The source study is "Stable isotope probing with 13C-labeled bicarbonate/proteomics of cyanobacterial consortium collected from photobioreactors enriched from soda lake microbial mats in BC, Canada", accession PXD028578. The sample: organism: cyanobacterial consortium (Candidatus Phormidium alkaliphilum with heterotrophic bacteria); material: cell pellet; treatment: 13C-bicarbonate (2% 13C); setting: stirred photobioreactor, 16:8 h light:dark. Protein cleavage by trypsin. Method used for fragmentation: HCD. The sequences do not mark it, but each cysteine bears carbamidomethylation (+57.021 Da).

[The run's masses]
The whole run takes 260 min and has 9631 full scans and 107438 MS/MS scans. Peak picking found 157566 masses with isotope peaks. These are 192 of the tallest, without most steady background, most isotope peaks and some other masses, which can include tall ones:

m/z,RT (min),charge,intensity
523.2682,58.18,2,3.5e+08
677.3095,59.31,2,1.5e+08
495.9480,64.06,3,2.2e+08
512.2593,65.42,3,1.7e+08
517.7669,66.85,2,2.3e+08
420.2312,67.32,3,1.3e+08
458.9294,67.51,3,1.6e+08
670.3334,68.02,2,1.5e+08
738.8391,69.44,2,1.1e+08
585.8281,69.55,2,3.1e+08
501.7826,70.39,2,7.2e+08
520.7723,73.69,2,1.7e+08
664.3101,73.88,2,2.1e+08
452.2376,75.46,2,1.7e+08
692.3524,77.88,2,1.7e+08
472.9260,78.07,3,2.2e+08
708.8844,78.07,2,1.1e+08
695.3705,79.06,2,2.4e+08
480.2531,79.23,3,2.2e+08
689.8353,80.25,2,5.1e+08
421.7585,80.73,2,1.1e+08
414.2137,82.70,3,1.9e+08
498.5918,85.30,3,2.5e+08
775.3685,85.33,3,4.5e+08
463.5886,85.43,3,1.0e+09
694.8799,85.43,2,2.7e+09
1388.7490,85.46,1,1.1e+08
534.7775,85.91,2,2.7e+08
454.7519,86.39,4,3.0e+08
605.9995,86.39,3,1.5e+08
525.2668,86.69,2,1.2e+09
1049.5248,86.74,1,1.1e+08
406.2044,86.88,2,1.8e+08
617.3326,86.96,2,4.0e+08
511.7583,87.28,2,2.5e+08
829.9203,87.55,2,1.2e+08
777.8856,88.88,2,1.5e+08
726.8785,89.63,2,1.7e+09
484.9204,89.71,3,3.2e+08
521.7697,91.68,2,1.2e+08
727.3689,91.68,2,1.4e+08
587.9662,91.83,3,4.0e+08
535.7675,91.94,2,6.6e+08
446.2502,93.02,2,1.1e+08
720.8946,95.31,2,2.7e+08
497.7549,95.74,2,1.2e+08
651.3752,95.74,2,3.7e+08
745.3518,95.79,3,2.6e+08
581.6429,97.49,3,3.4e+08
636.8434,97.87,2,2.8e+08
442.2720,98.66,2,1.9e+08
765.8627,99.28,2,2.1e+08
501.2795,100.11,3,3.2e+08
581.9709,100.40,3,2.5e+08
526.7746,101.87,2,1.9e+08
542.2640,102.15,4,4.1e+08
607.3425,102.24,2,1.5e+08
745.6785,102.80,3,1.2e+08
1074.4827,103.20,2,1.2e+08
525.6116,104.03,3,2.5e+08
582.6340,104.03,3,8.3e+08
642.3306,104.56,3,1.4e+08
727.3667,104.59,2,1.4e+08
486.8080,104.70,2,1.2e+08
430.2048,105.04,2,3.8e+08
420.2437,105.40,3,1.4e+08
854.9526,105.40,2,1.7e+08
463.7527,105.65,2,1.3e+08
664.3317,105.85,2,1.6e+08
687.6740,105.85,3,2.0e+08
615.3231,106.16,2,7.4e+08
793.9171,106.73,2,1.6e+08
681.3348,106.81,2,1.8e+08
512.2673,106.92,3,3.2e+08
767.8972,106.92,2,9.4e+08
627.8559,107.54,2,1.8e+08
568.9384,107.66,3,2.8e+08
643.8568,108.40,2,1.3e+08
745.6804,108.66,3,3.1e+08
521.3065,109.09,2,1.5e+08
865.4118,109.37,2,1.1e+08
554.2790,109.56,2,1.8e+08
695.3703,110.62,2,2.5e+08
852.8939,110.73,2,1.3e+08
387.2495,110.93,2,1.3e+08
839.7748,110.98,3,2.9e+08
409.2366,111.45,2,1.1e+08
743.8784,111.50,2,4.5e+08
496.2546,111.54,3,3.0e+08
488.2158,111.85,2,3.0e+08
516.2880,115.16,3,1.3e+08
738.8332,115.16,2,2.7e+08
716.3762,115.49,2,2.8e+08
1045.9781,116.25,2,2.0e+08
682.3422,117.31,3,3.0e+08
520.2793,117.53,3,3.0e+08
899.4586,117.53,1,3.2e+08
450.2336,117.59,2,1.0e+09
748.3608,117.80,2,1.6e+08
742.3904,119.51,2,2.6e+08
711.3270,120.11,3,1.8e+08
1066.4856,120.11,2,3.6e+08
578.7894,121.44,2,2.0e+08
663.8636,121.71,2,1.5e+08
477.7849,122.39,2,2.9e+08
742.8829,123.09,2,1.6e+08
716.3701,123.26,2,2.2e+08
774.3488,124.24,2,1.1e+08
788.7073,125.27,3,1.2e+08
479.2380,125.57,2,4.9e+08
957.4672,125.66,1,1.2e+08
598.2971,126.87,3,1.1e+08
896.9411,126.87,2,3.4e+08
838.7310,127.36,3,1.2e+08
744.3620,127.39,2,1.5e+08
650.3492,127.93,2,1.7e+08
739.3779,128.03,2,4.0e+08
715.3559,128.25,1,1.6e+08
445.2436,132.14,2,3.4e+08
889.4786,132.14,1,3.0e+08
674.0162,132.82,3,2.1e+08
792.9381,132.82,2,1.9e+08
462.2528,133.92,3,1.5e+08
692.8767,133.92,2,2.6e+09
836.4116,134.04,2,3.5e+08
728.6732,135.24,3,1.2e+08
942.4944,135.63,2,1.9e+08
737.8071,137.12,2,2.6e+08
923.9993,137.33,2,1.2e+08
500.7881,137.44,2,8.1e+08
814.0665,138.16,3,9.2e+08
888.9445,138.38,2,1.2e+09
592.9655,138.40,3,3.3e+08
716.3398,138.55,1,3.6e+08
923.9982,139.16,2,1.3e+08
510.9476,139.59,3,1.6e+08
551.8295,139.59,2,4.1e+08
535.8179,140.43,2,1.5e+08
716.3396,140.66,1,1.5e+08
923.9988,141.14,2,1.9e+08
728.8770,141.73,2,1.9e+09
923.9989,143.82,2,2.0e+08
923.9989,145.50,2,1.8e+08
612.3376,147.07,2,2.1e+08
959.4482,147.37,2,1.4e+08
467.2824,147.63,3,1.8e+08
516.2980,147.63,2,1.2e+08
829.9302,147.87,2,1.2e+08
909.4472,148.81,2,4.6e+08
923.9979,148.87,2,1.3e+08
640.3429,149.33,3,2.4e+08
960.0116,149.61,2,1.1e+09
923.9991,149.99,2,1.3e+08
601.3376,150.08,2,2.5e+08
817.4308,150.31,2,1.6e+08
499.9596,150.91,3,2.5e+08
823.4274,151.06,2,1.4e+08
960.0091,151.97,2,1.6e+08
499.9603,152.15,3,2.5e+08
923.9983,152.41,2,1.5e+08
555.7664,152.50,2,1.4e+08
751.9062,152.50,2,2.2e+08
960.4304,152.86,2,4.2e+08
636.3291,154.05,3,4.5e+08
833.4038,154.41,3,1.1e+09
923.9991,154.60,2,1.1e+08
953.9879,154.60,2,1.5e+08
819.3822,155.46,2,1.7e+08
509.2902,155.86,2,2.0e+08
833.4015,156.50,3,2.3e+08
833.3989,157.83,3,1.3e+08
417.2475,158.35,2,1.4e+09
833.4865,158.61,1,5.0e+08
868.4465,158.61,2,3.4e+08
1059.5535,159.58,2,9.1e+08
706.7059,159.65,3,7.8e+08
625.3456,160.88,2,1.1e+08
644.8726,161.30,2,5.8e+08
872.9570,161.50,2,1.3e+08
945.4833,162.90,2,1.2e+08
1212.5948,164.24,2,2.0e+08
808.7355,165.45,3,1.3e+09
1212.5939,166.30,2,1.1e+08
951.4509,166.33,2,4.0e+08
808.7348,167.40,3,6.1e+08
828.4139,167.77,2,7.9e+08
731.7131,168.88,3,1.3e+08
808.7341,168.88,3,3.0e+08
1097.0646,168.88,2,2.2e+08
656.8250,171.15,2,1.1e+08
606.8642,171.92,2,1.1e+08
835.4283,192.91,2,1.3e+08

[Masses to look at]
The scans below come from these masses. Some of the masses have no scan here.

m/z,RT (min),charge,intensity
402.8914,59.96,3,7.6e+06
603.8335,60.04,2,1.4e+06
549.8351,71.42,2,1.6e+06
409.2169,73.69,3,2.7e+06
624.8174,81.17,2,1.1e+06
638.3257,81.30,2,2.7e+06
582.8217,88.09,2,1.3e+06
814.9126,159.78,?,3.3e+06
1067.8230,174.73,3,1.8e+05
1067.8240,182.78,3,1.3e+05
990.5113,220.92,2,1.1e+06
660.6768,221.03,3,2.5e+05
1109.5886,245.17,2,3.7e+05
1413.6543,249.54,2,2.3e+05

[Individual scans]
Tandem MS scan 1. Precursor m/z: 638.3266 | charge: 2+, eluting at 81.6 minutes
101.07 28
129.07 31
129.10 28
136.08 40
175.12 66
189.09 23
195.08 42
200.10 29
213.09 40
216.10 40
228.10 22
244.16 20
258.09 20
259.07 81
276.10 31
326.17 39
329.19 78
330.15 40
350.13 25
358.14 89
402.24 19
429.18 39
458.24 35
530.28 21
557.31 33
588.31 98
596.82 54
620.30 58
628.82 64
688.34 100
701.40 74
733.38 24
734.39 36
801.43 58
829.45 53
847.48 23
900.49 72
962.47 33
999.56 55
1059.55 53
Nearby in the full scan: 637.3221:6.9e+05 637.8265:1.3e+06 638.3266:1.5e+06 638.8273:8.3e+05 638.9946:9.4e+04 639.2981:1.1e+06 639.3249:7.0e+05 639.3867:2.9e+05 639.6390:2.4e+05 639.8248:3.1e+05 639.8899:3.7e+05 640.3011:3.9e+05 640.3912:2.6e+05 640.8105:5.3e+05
Ion assignments: y1 +R (175.12), y3 +PG (329.19), y4 +E (458.24), y5 +V (557.31), y6 +M (688.34), y7 +I (801.43), b2 +TS (189.09), b3-H2O (228.10), internal VEP (326.17), imm(Q) (101.07)
Possible identities: {"TSGTQIMVEPGR": 0.90}
Another precursor seems to contribute: QM[Oxidation]VAQLGENIR (2+), giving b2 (276.10), y3 (402.24), y5 (588.31), y6 (701.40), y7 (829.45), y8 (900.49), y9 (999.56)

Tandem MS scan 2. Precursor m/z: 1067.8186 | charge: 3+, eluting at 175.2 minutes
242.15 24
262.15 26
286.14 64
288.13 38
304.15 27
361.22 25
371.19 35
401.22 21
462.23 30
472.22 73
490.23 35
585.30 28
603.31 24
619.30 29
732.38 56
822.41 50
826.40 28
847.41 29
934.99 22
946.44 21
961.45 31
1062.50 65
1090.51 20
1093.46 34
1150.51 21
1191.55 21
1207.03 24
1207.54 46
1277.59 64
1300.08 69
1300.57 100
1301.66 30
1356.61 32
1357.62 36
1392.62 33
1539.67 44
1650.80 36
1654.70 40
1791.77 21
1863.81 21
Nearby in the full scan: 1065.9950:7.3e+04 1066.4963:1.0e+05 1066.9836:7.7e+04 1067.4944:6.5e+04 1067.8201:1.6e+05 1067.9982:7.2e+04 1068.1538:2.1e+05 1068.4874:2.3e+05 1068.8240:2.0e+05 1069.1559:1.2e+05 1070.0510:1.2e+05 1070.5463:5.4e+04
Ion assignments: y2 +SR (262.15), y3 +V (361.22), y5 +EE (619.30), y6 +L (732.38), y7 +D (847.41), y8 +N (961.45), y9 +T (1062.50), y11 +SQ (1277.59), y12 +D (1392.62), y13 +F (1539.67), y14 +D (1654.70), y15 +H (1791.77), y19(2+) (1093.46), y21(2+) +NL (1207.03), y22(2+) +W (1300.08), b3 +TTT (304.15), b4 +W (490.23), b5 +I (603.31), b23(2+) (1356.61), b3-H2O (286.14), b4-H2O (472.22), b5-H2O (585.30), a4 (462.23), internal TW (288.13), internal TWI (401.22), y21(2+)+i (1207.54)
Possible identities: {"TTTWIWNLHADAHDFDSQTNDLEEVSR": 0.99}

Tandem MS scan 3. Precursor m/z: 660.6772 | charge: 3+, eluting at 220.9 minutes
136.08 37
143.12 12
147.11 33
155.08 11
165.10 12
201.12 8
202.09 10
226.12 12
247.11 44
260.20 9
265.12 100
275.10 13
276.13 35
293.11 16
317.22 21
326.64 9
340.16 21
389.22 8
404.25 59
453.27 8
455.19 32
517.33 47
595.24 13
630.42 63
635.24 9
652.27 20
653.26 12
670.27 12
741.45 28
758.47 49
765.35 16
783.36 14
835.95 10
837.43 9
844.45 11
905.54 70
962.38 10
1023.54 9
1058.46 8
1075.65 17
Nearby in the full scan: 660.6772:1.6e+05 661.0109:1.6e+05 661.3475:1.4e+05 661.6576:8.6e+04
Ion assignments: y1 +K (147.11), y2 +L (260.20), y3 +G (317.22), y4 +S (404.25), y5 +L (517.33), y6 +L (630.42), y7 +Q (758.47), y8 +F (905.54), y8(2+) (453.27), y10 +GL (1075.65), y17(2+) (844.45), b2 +EY (293.11), b10 (962.38), y7-NH3 (741.45), b2-H2O (275.10), a2 (265.12), internal PG (155.08), internal LS (201.12), internal PGA (226.12), internal FQ (276.13), internal PGAN (340.16), internal LFQ (389.22), internal PGAND (455.19), imm(Y) (136.08)
Possible identities: {"EYPGANDGTGLFQLLSGLK": 0.99}

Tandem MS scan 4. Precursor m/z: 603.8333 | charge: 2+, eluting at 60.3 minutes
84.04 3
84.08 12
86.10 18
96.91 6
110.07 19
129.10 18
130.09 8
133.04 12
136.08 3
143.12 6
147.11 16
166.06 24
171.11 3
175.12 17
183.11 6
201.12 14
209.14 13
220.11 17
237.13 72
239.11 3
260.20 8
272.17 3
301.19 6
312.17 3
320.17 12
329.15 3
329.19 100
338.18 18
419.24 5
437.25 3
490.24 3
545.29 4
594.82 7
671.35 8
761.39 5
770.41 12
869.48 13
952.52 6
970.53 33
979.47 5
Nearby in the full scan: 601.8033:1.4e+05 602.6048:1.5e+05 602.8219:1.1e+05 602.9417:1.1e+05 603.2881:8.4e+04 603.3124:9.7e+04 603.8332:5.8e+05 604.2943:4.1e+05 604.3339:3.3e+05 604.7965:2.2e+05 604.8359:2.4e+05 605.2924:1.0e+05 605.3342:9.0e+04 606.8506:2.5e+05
Ion assignments: y1 +R (175.12), y3 +PG (329.19), y6 +LND (671.35), y7 +V (770.41), y8 +V (869.48), y9 +T (970.53), b2 +VH (237.13), b3 +T (338.18), b4 +V (437.25), y3-NH3 (312.17), y9-H2O (952.52), y10-H2O(2+) (545.29), b3-H2O (320.17), b4-H2O (419.24), a2 (209.14), parent-H2O(2+) (594.82), internal TV-H2O (183.11), internal TV (201.12), internal HT (239.11), imm(L/I) (86.10), imm(H) (110.07)
Possible identities: {"VHTVVLNDPGR": 0.99}

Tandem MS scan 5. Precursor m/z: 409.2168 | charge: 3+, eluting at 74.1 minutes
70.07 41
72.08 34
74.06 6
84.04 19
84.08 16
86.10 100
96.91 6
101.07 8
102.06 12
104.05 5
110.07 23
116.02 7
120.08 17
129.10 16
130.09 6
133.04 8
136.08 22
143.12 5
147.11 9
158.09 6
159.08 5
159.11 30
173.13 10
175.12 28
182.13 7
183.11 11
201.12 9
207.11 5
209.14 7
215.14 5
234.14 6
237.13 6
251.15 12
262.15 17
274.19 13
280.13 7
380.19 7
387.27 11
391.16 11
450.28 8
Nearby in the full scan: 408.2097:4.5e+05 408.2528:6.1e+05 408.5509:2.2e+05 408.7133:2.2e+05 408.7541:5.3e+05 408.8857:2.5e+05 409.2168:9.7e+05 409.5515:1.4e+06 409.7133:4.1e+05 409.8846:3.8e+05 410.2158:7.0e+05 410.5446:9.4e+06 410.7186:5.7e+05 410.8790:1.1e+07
Ion assignments: y1 +R (175.12), y2 +V (274.19), y3 +I (387.27), b2 +LH (251.15), b3 +E (380.19), y1-NH3 (158.09), imm(V) (72.08), imm(E-H2O) (84.04), imm(L/I) (86.10), imm(E) (102.06), imm(H) (110.07), imm(C(cam)) (133.04)
Possible identities: {"LHEIGCEIVR": 0.70}

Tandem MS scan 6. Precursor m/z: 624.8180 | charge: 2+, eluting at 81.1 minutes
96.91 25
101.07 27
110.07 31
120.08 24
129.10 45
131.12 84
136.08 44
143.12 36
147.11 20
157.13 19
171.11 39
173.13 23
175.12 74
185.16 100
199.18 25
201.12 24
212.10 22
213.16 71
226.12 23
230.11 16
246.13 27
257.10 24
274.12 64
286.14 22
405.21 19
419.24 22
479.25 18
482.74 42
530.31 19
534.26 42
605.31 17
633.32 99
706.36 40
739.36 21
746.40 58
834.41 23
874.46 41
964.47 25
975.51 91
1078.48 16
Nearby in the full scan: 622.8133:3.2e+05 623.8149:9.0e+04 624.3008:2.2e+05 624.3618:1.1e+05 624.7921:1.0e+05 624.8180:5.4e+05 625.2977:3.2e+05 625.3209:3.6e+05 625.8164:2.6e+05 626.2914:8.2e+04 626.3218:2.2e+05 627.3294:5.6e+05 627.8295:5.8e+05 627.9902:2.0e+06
Ion assignments: y1 +R (175.12), y3 +TE (405.21), y4 +E (534.26), y5 +V (633.32), y6 +I (746.40), y7 +Q (874.46), y8 +T (975.51), b2 +LC (274.12), y8-H2O(2+) (479.25), a2 (246.13), imm(Q) (101.07)
Possible identities: {"LCTQIVETER": 0.99}

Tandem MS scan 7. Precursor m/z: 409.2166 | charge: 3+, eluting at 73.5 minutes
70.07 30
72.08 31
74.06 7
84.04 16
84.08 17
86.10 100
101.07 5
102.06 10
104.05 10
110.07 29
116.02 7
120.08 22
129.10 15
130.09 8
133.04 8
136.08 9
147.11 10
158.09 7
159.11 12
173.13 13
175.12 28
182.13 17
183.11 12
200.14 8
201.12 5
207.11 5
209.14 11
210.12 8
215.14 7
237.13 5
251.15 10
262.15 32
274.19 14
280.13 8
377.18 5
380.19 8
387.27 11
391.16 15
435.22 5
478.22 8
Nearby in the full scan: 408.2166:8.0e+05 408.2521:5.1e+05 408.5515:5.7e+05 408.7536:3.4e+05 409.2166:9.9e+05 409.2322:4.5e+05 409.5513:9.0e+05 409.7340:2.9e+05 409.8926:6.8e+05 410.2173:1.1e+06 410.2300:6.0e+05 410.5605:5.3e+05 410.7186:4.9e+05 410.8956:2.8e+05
Ion assignments: y1 +R (175.12), y2 +V (274.19), y3 +I (387.27), b2 +LH (251.15), b3 +E (380.19), y1-NH3 (158.09), imm(V) (72.08), imm(E-H2O) (84.04), imm(L/I) (86.10), imm(E) (102.06), imm(H) (110.07), imm(C(cam)) (133.04)
Possible identities: {"LHEIGCEIVR": 0.70}

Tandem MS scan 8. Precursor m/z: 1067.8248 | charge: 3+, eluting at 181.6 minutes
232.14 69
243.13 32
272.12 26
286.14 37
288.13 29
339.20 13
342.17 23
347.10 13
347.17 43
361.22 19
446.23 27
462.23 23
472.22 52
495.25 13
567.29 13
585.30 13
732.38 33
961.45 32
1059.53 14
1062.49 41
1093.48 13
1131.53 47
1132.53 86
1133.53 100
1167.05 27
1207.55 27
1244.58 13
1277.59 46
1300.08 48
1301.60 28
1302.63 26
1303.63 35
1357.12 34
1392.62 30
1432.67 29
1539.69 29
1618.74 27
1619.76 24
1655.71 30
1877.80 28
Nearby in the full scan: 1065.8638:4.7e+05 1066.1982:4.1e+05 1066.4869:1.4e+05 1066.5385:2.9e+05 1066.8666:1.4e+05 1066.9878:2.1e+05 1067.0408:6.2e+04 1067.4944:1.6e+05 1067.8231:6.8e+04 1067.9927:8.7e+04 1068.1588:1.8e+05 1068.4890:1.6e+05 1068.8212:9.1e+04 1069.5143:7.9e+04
The same precursor as scan 2, but 6 min later. Recurring here: that scan's y6, y8, y9, y11, y12, y13, y19(2+) and y22(2+).
Ion assignments: y3 +VSR (361.22), y6 +LEE (732.38), y8 +ND (961.45), y9 +T (1062.49), y11 +SQ (1277.59), y12 +D (1392.62), y13 +F (1539.69), y19(2+) (1093.48), y22(2+) +WNL (1300.08), b3-H2O (286.14), b4-H2O (472.22), b5-H2O (585.30)
Possible identities: {"TTTWIWNLHADAHDFDSQTNDLEEVSR": 0.90}

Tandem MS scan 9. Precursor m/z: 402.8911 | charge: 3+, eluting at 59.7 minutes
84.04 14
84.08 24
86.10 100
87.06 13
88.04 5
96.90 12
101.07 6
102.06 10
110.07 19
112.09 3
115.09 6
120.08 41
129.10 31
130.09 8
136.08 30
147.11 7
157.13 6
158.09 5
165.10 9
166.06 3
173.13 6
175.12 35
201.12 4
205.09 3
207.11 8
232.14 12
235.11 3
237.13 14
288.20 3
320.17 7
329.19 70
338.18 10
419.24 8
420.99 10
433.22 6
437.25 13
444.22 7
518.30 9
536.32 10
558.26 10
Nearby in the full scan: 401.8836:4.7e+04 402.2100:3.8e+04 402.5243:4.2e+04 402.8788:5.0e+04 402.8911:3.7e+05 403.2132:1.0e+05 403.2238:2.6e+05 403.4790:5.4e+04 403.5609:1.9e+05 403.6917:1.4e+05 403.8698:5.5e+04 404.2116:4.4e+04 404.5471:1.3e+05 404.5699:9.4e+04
Same neutral mass as scan 4, in a different charge state. The peaks in common include scan 4's b2, b3, b4, y1 and y3.
Ion assignments: y1 +R (175.12), y2 +G (232.14), y3 +P (329.19), y3(2+) (165.10), y4 +D (444.22), y5 +N (558.26), b2 +VH (237.13), b3 +T (338.18), b4 +V (437.25), b5 +V (536.32), y1-NH3 (158.09), b3-H2O (320.17), b4-H2O (419.24), b5-H2O (518.30), internal TV-CO (173.13), internal TV (201.12), imm(L/I) (86.10), imm(N) (87.06), imm(D) (88.04), imm(H) (110.07), imm(R-NH3) (112.09)
Possible identities: {"VHTVVLNDPGR": 0.99}

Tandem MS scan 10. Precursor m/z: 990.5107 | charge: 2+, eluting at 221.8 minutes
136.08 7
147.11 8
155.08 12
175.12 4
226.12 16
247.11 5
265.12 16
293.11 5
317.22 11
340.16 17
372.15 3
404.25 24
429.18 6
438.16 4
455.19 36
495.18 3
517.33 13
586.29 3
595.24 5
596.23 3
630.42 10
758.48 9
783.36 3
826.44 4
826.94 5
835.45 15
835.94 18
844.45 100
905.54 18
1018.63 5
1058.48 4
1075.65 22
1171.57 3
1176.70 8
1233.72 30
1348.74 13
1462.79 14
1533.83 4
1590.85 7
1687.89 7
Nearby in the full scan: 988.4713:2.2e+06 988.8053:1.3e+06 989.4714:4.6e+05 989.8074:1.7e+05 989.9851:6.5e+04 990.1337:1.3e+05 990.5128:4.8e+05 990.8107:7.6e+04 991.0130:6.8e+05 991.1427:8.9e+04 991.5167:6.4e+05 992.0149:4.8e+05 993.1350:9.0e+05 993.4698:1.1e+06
Same neutral mass as scan 3, in a different charge state. The peaks in common include that scan's y3, y4, y5, y6, y7, y8, y10 and y17(2+).
Ion assignments: y1 +K (147.11), y3 +GL (317.22), y4 +S (404.25), y5 +L (517.33), y6 +L (630.42), y7 +Q (758.48), y8 +F (905.54), y9 +L (1018.63), y10 +G (1075.65), y11 +T (1176.70), y12 +G (1233.72), y13 +D (1348.74), y14 +N (1462.79), y15 +A (1533.83), y16 +G (1590.85), y17 +P (1687.89), y17(2+) (844.45), b2 +EY (293.11), y17-H2O(2+) (835.45), y17-NH3(2+) (835.94), b3-H2O (372.15), b4-H2O (429.18), a2 (265.12), internal PG (155.08), internal PGA (226.12), internal PGAN (340.16), internal PGAND (455.19), imm(Y) (136.08)
Possible identities: {"EYPGANDGTGLFQLLSGLK": 0.99}

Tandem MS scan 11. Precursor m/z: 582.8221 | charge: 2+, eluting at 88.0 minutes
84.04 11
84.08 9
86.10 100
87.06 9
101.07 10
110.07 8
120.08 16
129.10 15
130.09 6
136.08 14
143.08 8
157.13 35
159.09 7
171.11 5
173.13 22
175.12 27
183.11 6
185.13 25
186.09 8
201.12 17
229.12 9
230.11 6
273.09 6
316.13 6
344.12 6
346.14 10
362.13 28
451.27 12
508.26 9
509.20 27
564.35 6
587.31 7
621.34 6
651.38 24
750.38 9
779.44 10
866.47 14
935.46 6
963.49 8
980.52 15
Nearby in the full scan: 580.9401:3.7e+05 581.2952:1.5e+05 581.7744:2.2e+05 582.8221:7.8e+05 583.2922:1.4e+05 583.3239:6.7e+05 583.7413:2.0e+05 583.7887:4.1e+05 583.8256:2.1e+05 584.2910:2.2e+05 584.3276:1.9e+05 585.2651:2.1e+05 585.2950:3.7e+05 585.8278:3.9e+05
Ion assignments: y1 +R (175.12), y3 +YL (451.27), y4 +L (564.35), y5 +S (651.38), y6 +Q (779.44), y7 +S (866.47), y8 +N (980.52), b2 +LA (185.13), y8-NH3 (963.49), a2 (157.13), internal SL-CO (173.13), internal SL-H2O (183.11), internal AN (186.09), internal SL (201.12), imm(Q-NH3) (84.04), imm(L/I) (86.10), imm(N) (87.06), imm(Q) (101.07), imm(Y) (136.08)
Possible identities: {"LANSQSLYLR": 0.99}

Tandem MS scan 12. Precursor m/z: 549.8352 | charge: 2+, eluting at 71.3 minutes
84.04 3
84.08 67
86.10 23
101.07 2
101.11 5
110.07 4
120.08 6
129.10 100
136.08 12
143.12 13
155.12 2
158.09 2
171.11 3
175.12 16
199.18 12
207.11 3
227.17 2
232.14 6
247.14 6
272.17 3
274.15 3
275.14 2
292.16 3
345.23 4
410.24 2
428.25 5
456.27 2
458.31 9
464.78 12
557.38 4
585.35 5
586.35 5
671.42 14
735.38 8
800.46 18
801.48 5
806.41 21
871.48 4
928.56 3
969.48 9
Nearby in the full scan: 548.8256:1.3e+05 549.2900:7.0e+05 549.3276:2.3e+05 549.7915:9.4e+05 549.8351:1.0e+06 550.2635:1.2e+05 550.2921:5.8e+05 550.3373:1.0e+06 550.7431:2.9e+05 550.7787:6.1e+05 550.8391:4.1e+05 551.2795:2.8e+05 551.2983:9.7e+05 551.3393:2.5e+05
Ion assignments: y1 +R (175.12), y2 +G (232.14), y3 +I (345.23), y4 +I (458.31), y5 +V (557.38), y6 +N (671.42), y7 +E (800.46), y8 +K (928.56), y8(2+) (464.78), b2 +GL (171.11), b4 +KE (428.25), y1-NH3 (158.09), y8-NH3(2+) (456.27), b4-H2O (410.24), a2 (143.12), imm(E-H2O) (84.04), imm(K-NH3) (84.08), imm(L/I) (86.10), imm(K) (101.11)
Possible identities: {"GLKENVIIGR": 0.99}

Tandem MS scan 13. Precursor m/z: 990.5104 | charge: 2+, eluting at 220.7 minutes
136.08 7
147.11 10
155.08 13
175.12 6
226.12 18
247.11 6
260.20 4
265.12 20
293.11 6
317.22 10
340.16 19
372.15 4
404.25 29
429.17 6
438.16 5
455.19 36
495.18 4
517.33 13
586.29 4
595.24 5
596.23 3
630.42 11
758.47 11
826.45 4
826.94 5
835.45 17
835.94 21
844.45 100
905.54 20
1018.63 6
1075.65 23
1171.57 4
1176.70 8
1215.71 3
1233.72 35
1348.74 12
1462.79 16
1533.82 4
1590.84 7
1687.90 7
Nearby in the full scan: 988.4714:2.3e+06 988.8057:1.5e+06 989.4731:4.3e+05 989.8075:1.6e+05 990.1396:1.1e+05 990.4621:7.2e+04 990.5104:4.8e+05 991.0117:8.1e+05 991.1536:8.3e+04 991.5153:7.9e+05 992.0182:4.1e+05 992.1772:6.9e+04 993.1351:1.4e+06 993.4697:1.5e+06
The same precursor as scan 10. Shared peaks include scan 10's y11, y12, y13, y14, y15, y16, y17 and y17(2+).
Ion assignments: y1 +K (147.11), y2 +L (260.20), y3 +G (317.22), y4 +S (404.25), y5 +L (517.33), y6 +L (630.42), y7 +Q (758.47), y8 +F (905.54), y9 +L (1018.63), y10 +G (1075.65), y11 +T (1176.70), y12 +G (1233.72), y13 +D (1348.74), y14 +N (1462.79), y15 +A (1533.82), y16 +G (1590.84), y17 +P (1687.90), y17(2+) (844.45), b2 +EY (293.11), y12-H2O (1215.71), y17-H2O(2+) (835.45), y17-NH3(2+) (835.94), b3-H2O (372.15), b4-H2O (429.17), a2 (265.12), internal PG (155.08), internal PGA (226.12), internal PGAN (340.16), internal PGAND (455.19), imm(Y) (136.08)
Possible identities: {"EYPGANDGTGLFQLLSGLK": 0.99}

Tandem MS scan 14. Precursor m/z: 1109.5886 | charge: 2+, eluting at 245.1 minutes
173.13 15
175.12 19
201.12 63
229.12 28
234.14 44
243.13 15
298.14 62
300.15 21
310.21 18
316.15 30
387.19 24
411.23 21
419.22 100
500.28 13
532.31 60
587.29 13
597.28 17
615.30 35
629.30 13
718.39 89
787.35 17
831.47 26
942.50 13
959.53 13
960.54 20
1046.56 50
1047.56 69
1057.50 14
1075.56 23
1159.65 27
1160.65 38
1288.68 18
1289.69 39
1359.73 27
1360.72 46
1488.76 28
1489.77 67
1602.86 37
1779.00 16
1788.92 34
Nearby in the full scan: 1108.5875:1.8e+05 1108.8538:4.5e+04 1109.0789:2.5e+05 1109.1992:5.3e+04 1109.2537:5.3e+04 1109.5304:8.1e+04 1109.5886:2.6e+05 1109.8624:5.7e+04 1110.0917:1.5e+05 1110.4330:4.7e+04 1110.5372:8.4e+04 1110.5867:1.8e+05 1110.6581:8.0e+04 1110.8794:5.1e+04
Ion assignments: y2 +SK (234.14), y4 +GQ (419.22), y5 +L (532.31), y6 +W (718.39), y7 +I (831.47), y8 +Q (959.53), y9 +S (1046.56), y10 +L (1159.65), y11 +E (1288.68), y12 +A (1359.73), y13 +E (1488.76), b2 +DI (229.12), b3 +S (316.15), b6 +LGE (615.30), b10 (1057.50), y8-NH3 (942.50), b3-H2O (298.14), b4-H2O (411.23), b6-H2O (597.28), a2 (201.12), internal EI (243.13), internal LGE (300.15), internal SLGE (387.19), y8+i (960.54), y9+i (1047.56), y10+i (1160.65), y11+i (1289.69), y12+i (1360.72), y13+i (1489.77)
Possible identities: {"DISLGEIEAELSQIWLGQSK as its M+2 isotope": 0.90}

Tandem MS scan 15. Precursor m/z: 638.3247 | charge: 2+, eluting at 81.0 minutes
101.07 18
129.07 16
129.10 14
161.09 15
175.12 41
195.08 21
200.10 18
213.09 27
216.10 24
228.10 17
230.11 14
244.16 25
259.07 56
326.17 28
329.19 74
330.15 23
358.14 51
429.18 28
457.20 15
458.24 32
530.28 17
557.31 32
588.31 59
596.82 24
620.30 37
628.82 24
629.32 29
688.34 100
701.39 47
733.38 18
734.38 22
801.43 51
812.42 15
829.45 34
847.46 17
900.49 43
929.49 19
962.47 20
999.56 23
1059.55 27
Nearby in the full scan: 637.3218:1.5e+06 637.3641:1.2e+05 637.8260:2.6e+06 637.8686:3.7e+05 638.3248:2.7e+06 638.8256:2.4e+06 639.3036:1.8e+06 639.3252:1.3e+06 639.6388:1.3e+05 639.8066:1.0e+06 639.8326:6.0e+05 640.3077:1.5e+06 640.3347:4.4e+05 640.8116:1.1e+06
Same precursor as scan 1. Shared peaks include that scan's y1, y3, y4, y5, y6 and y7.
Ion assignments: y1 +R (175.12), y3 +PG (329.19), y4 +E (458.24), y5 +V (557.31), y6 +M (688.34), y7 +I (801.43), y8 +Q (929.49), b6 (588.31), b3-H2O (228.10), b5-H2O (457.20), a2 (161.09), parent-H2O(2+) (629.32), internal VEP (326.17), imm(Q) (101.07)
Possible identities: {"TSGTQIMVEPGR": 0.99}

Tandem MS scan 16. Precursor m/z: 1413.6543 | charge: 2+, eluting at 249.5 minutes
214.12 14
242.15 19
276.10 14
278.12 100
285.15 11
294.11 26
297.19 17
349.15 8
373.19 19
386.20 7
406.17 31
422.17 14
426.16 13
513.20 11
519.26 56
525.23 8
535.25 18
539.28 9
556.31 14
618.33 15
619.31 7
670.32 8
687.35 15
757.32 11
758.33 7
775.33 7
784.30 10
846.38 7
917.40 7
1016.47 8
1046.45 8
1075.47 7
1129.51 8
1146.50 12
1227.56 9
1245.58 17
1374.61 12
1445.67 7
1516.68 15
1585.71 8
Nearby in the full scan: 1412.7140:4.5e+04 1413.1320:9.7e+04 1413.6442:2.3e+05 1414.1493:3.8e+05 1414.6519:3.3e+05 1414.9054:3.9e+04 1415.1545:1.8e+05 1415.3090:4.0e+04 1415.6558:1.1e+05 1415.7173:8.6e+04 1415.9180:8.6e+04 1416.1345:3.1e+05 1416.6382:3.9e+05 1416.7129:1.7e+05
Ion assignments: nothing assigned
Possible identities: no confident match

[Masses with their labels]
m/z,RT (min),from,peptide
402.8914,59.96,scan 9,VHTVVLNDPGR
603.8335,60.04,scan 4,VHTVVLNDPGR
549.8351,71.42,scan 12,GLKENVIIGR
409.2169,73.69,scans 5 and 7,LHEIGCEIVR (uncertain)
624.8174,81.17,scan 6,LCTQIVETER
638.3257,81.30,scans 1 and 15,TSGTQIMVEPGR
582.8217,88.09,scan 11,LANSQSLYLR
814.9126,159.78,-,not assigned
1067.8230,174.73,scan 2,TTTWIWNLHADAHDFDSQTNDLEEVSR
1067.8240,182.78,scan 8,TTTWIWNLHADAHDFDSQTNDLEEVSR
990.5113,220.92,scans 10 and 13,EYPGANDGTGLFQLLSGLK
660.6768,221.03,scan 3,EYPGANDGTGLFQLLSGLK
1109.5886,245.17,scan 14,DISLGEIEAELSQIWLGQSK as its M+2 isotope
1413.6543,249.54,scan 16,not assigned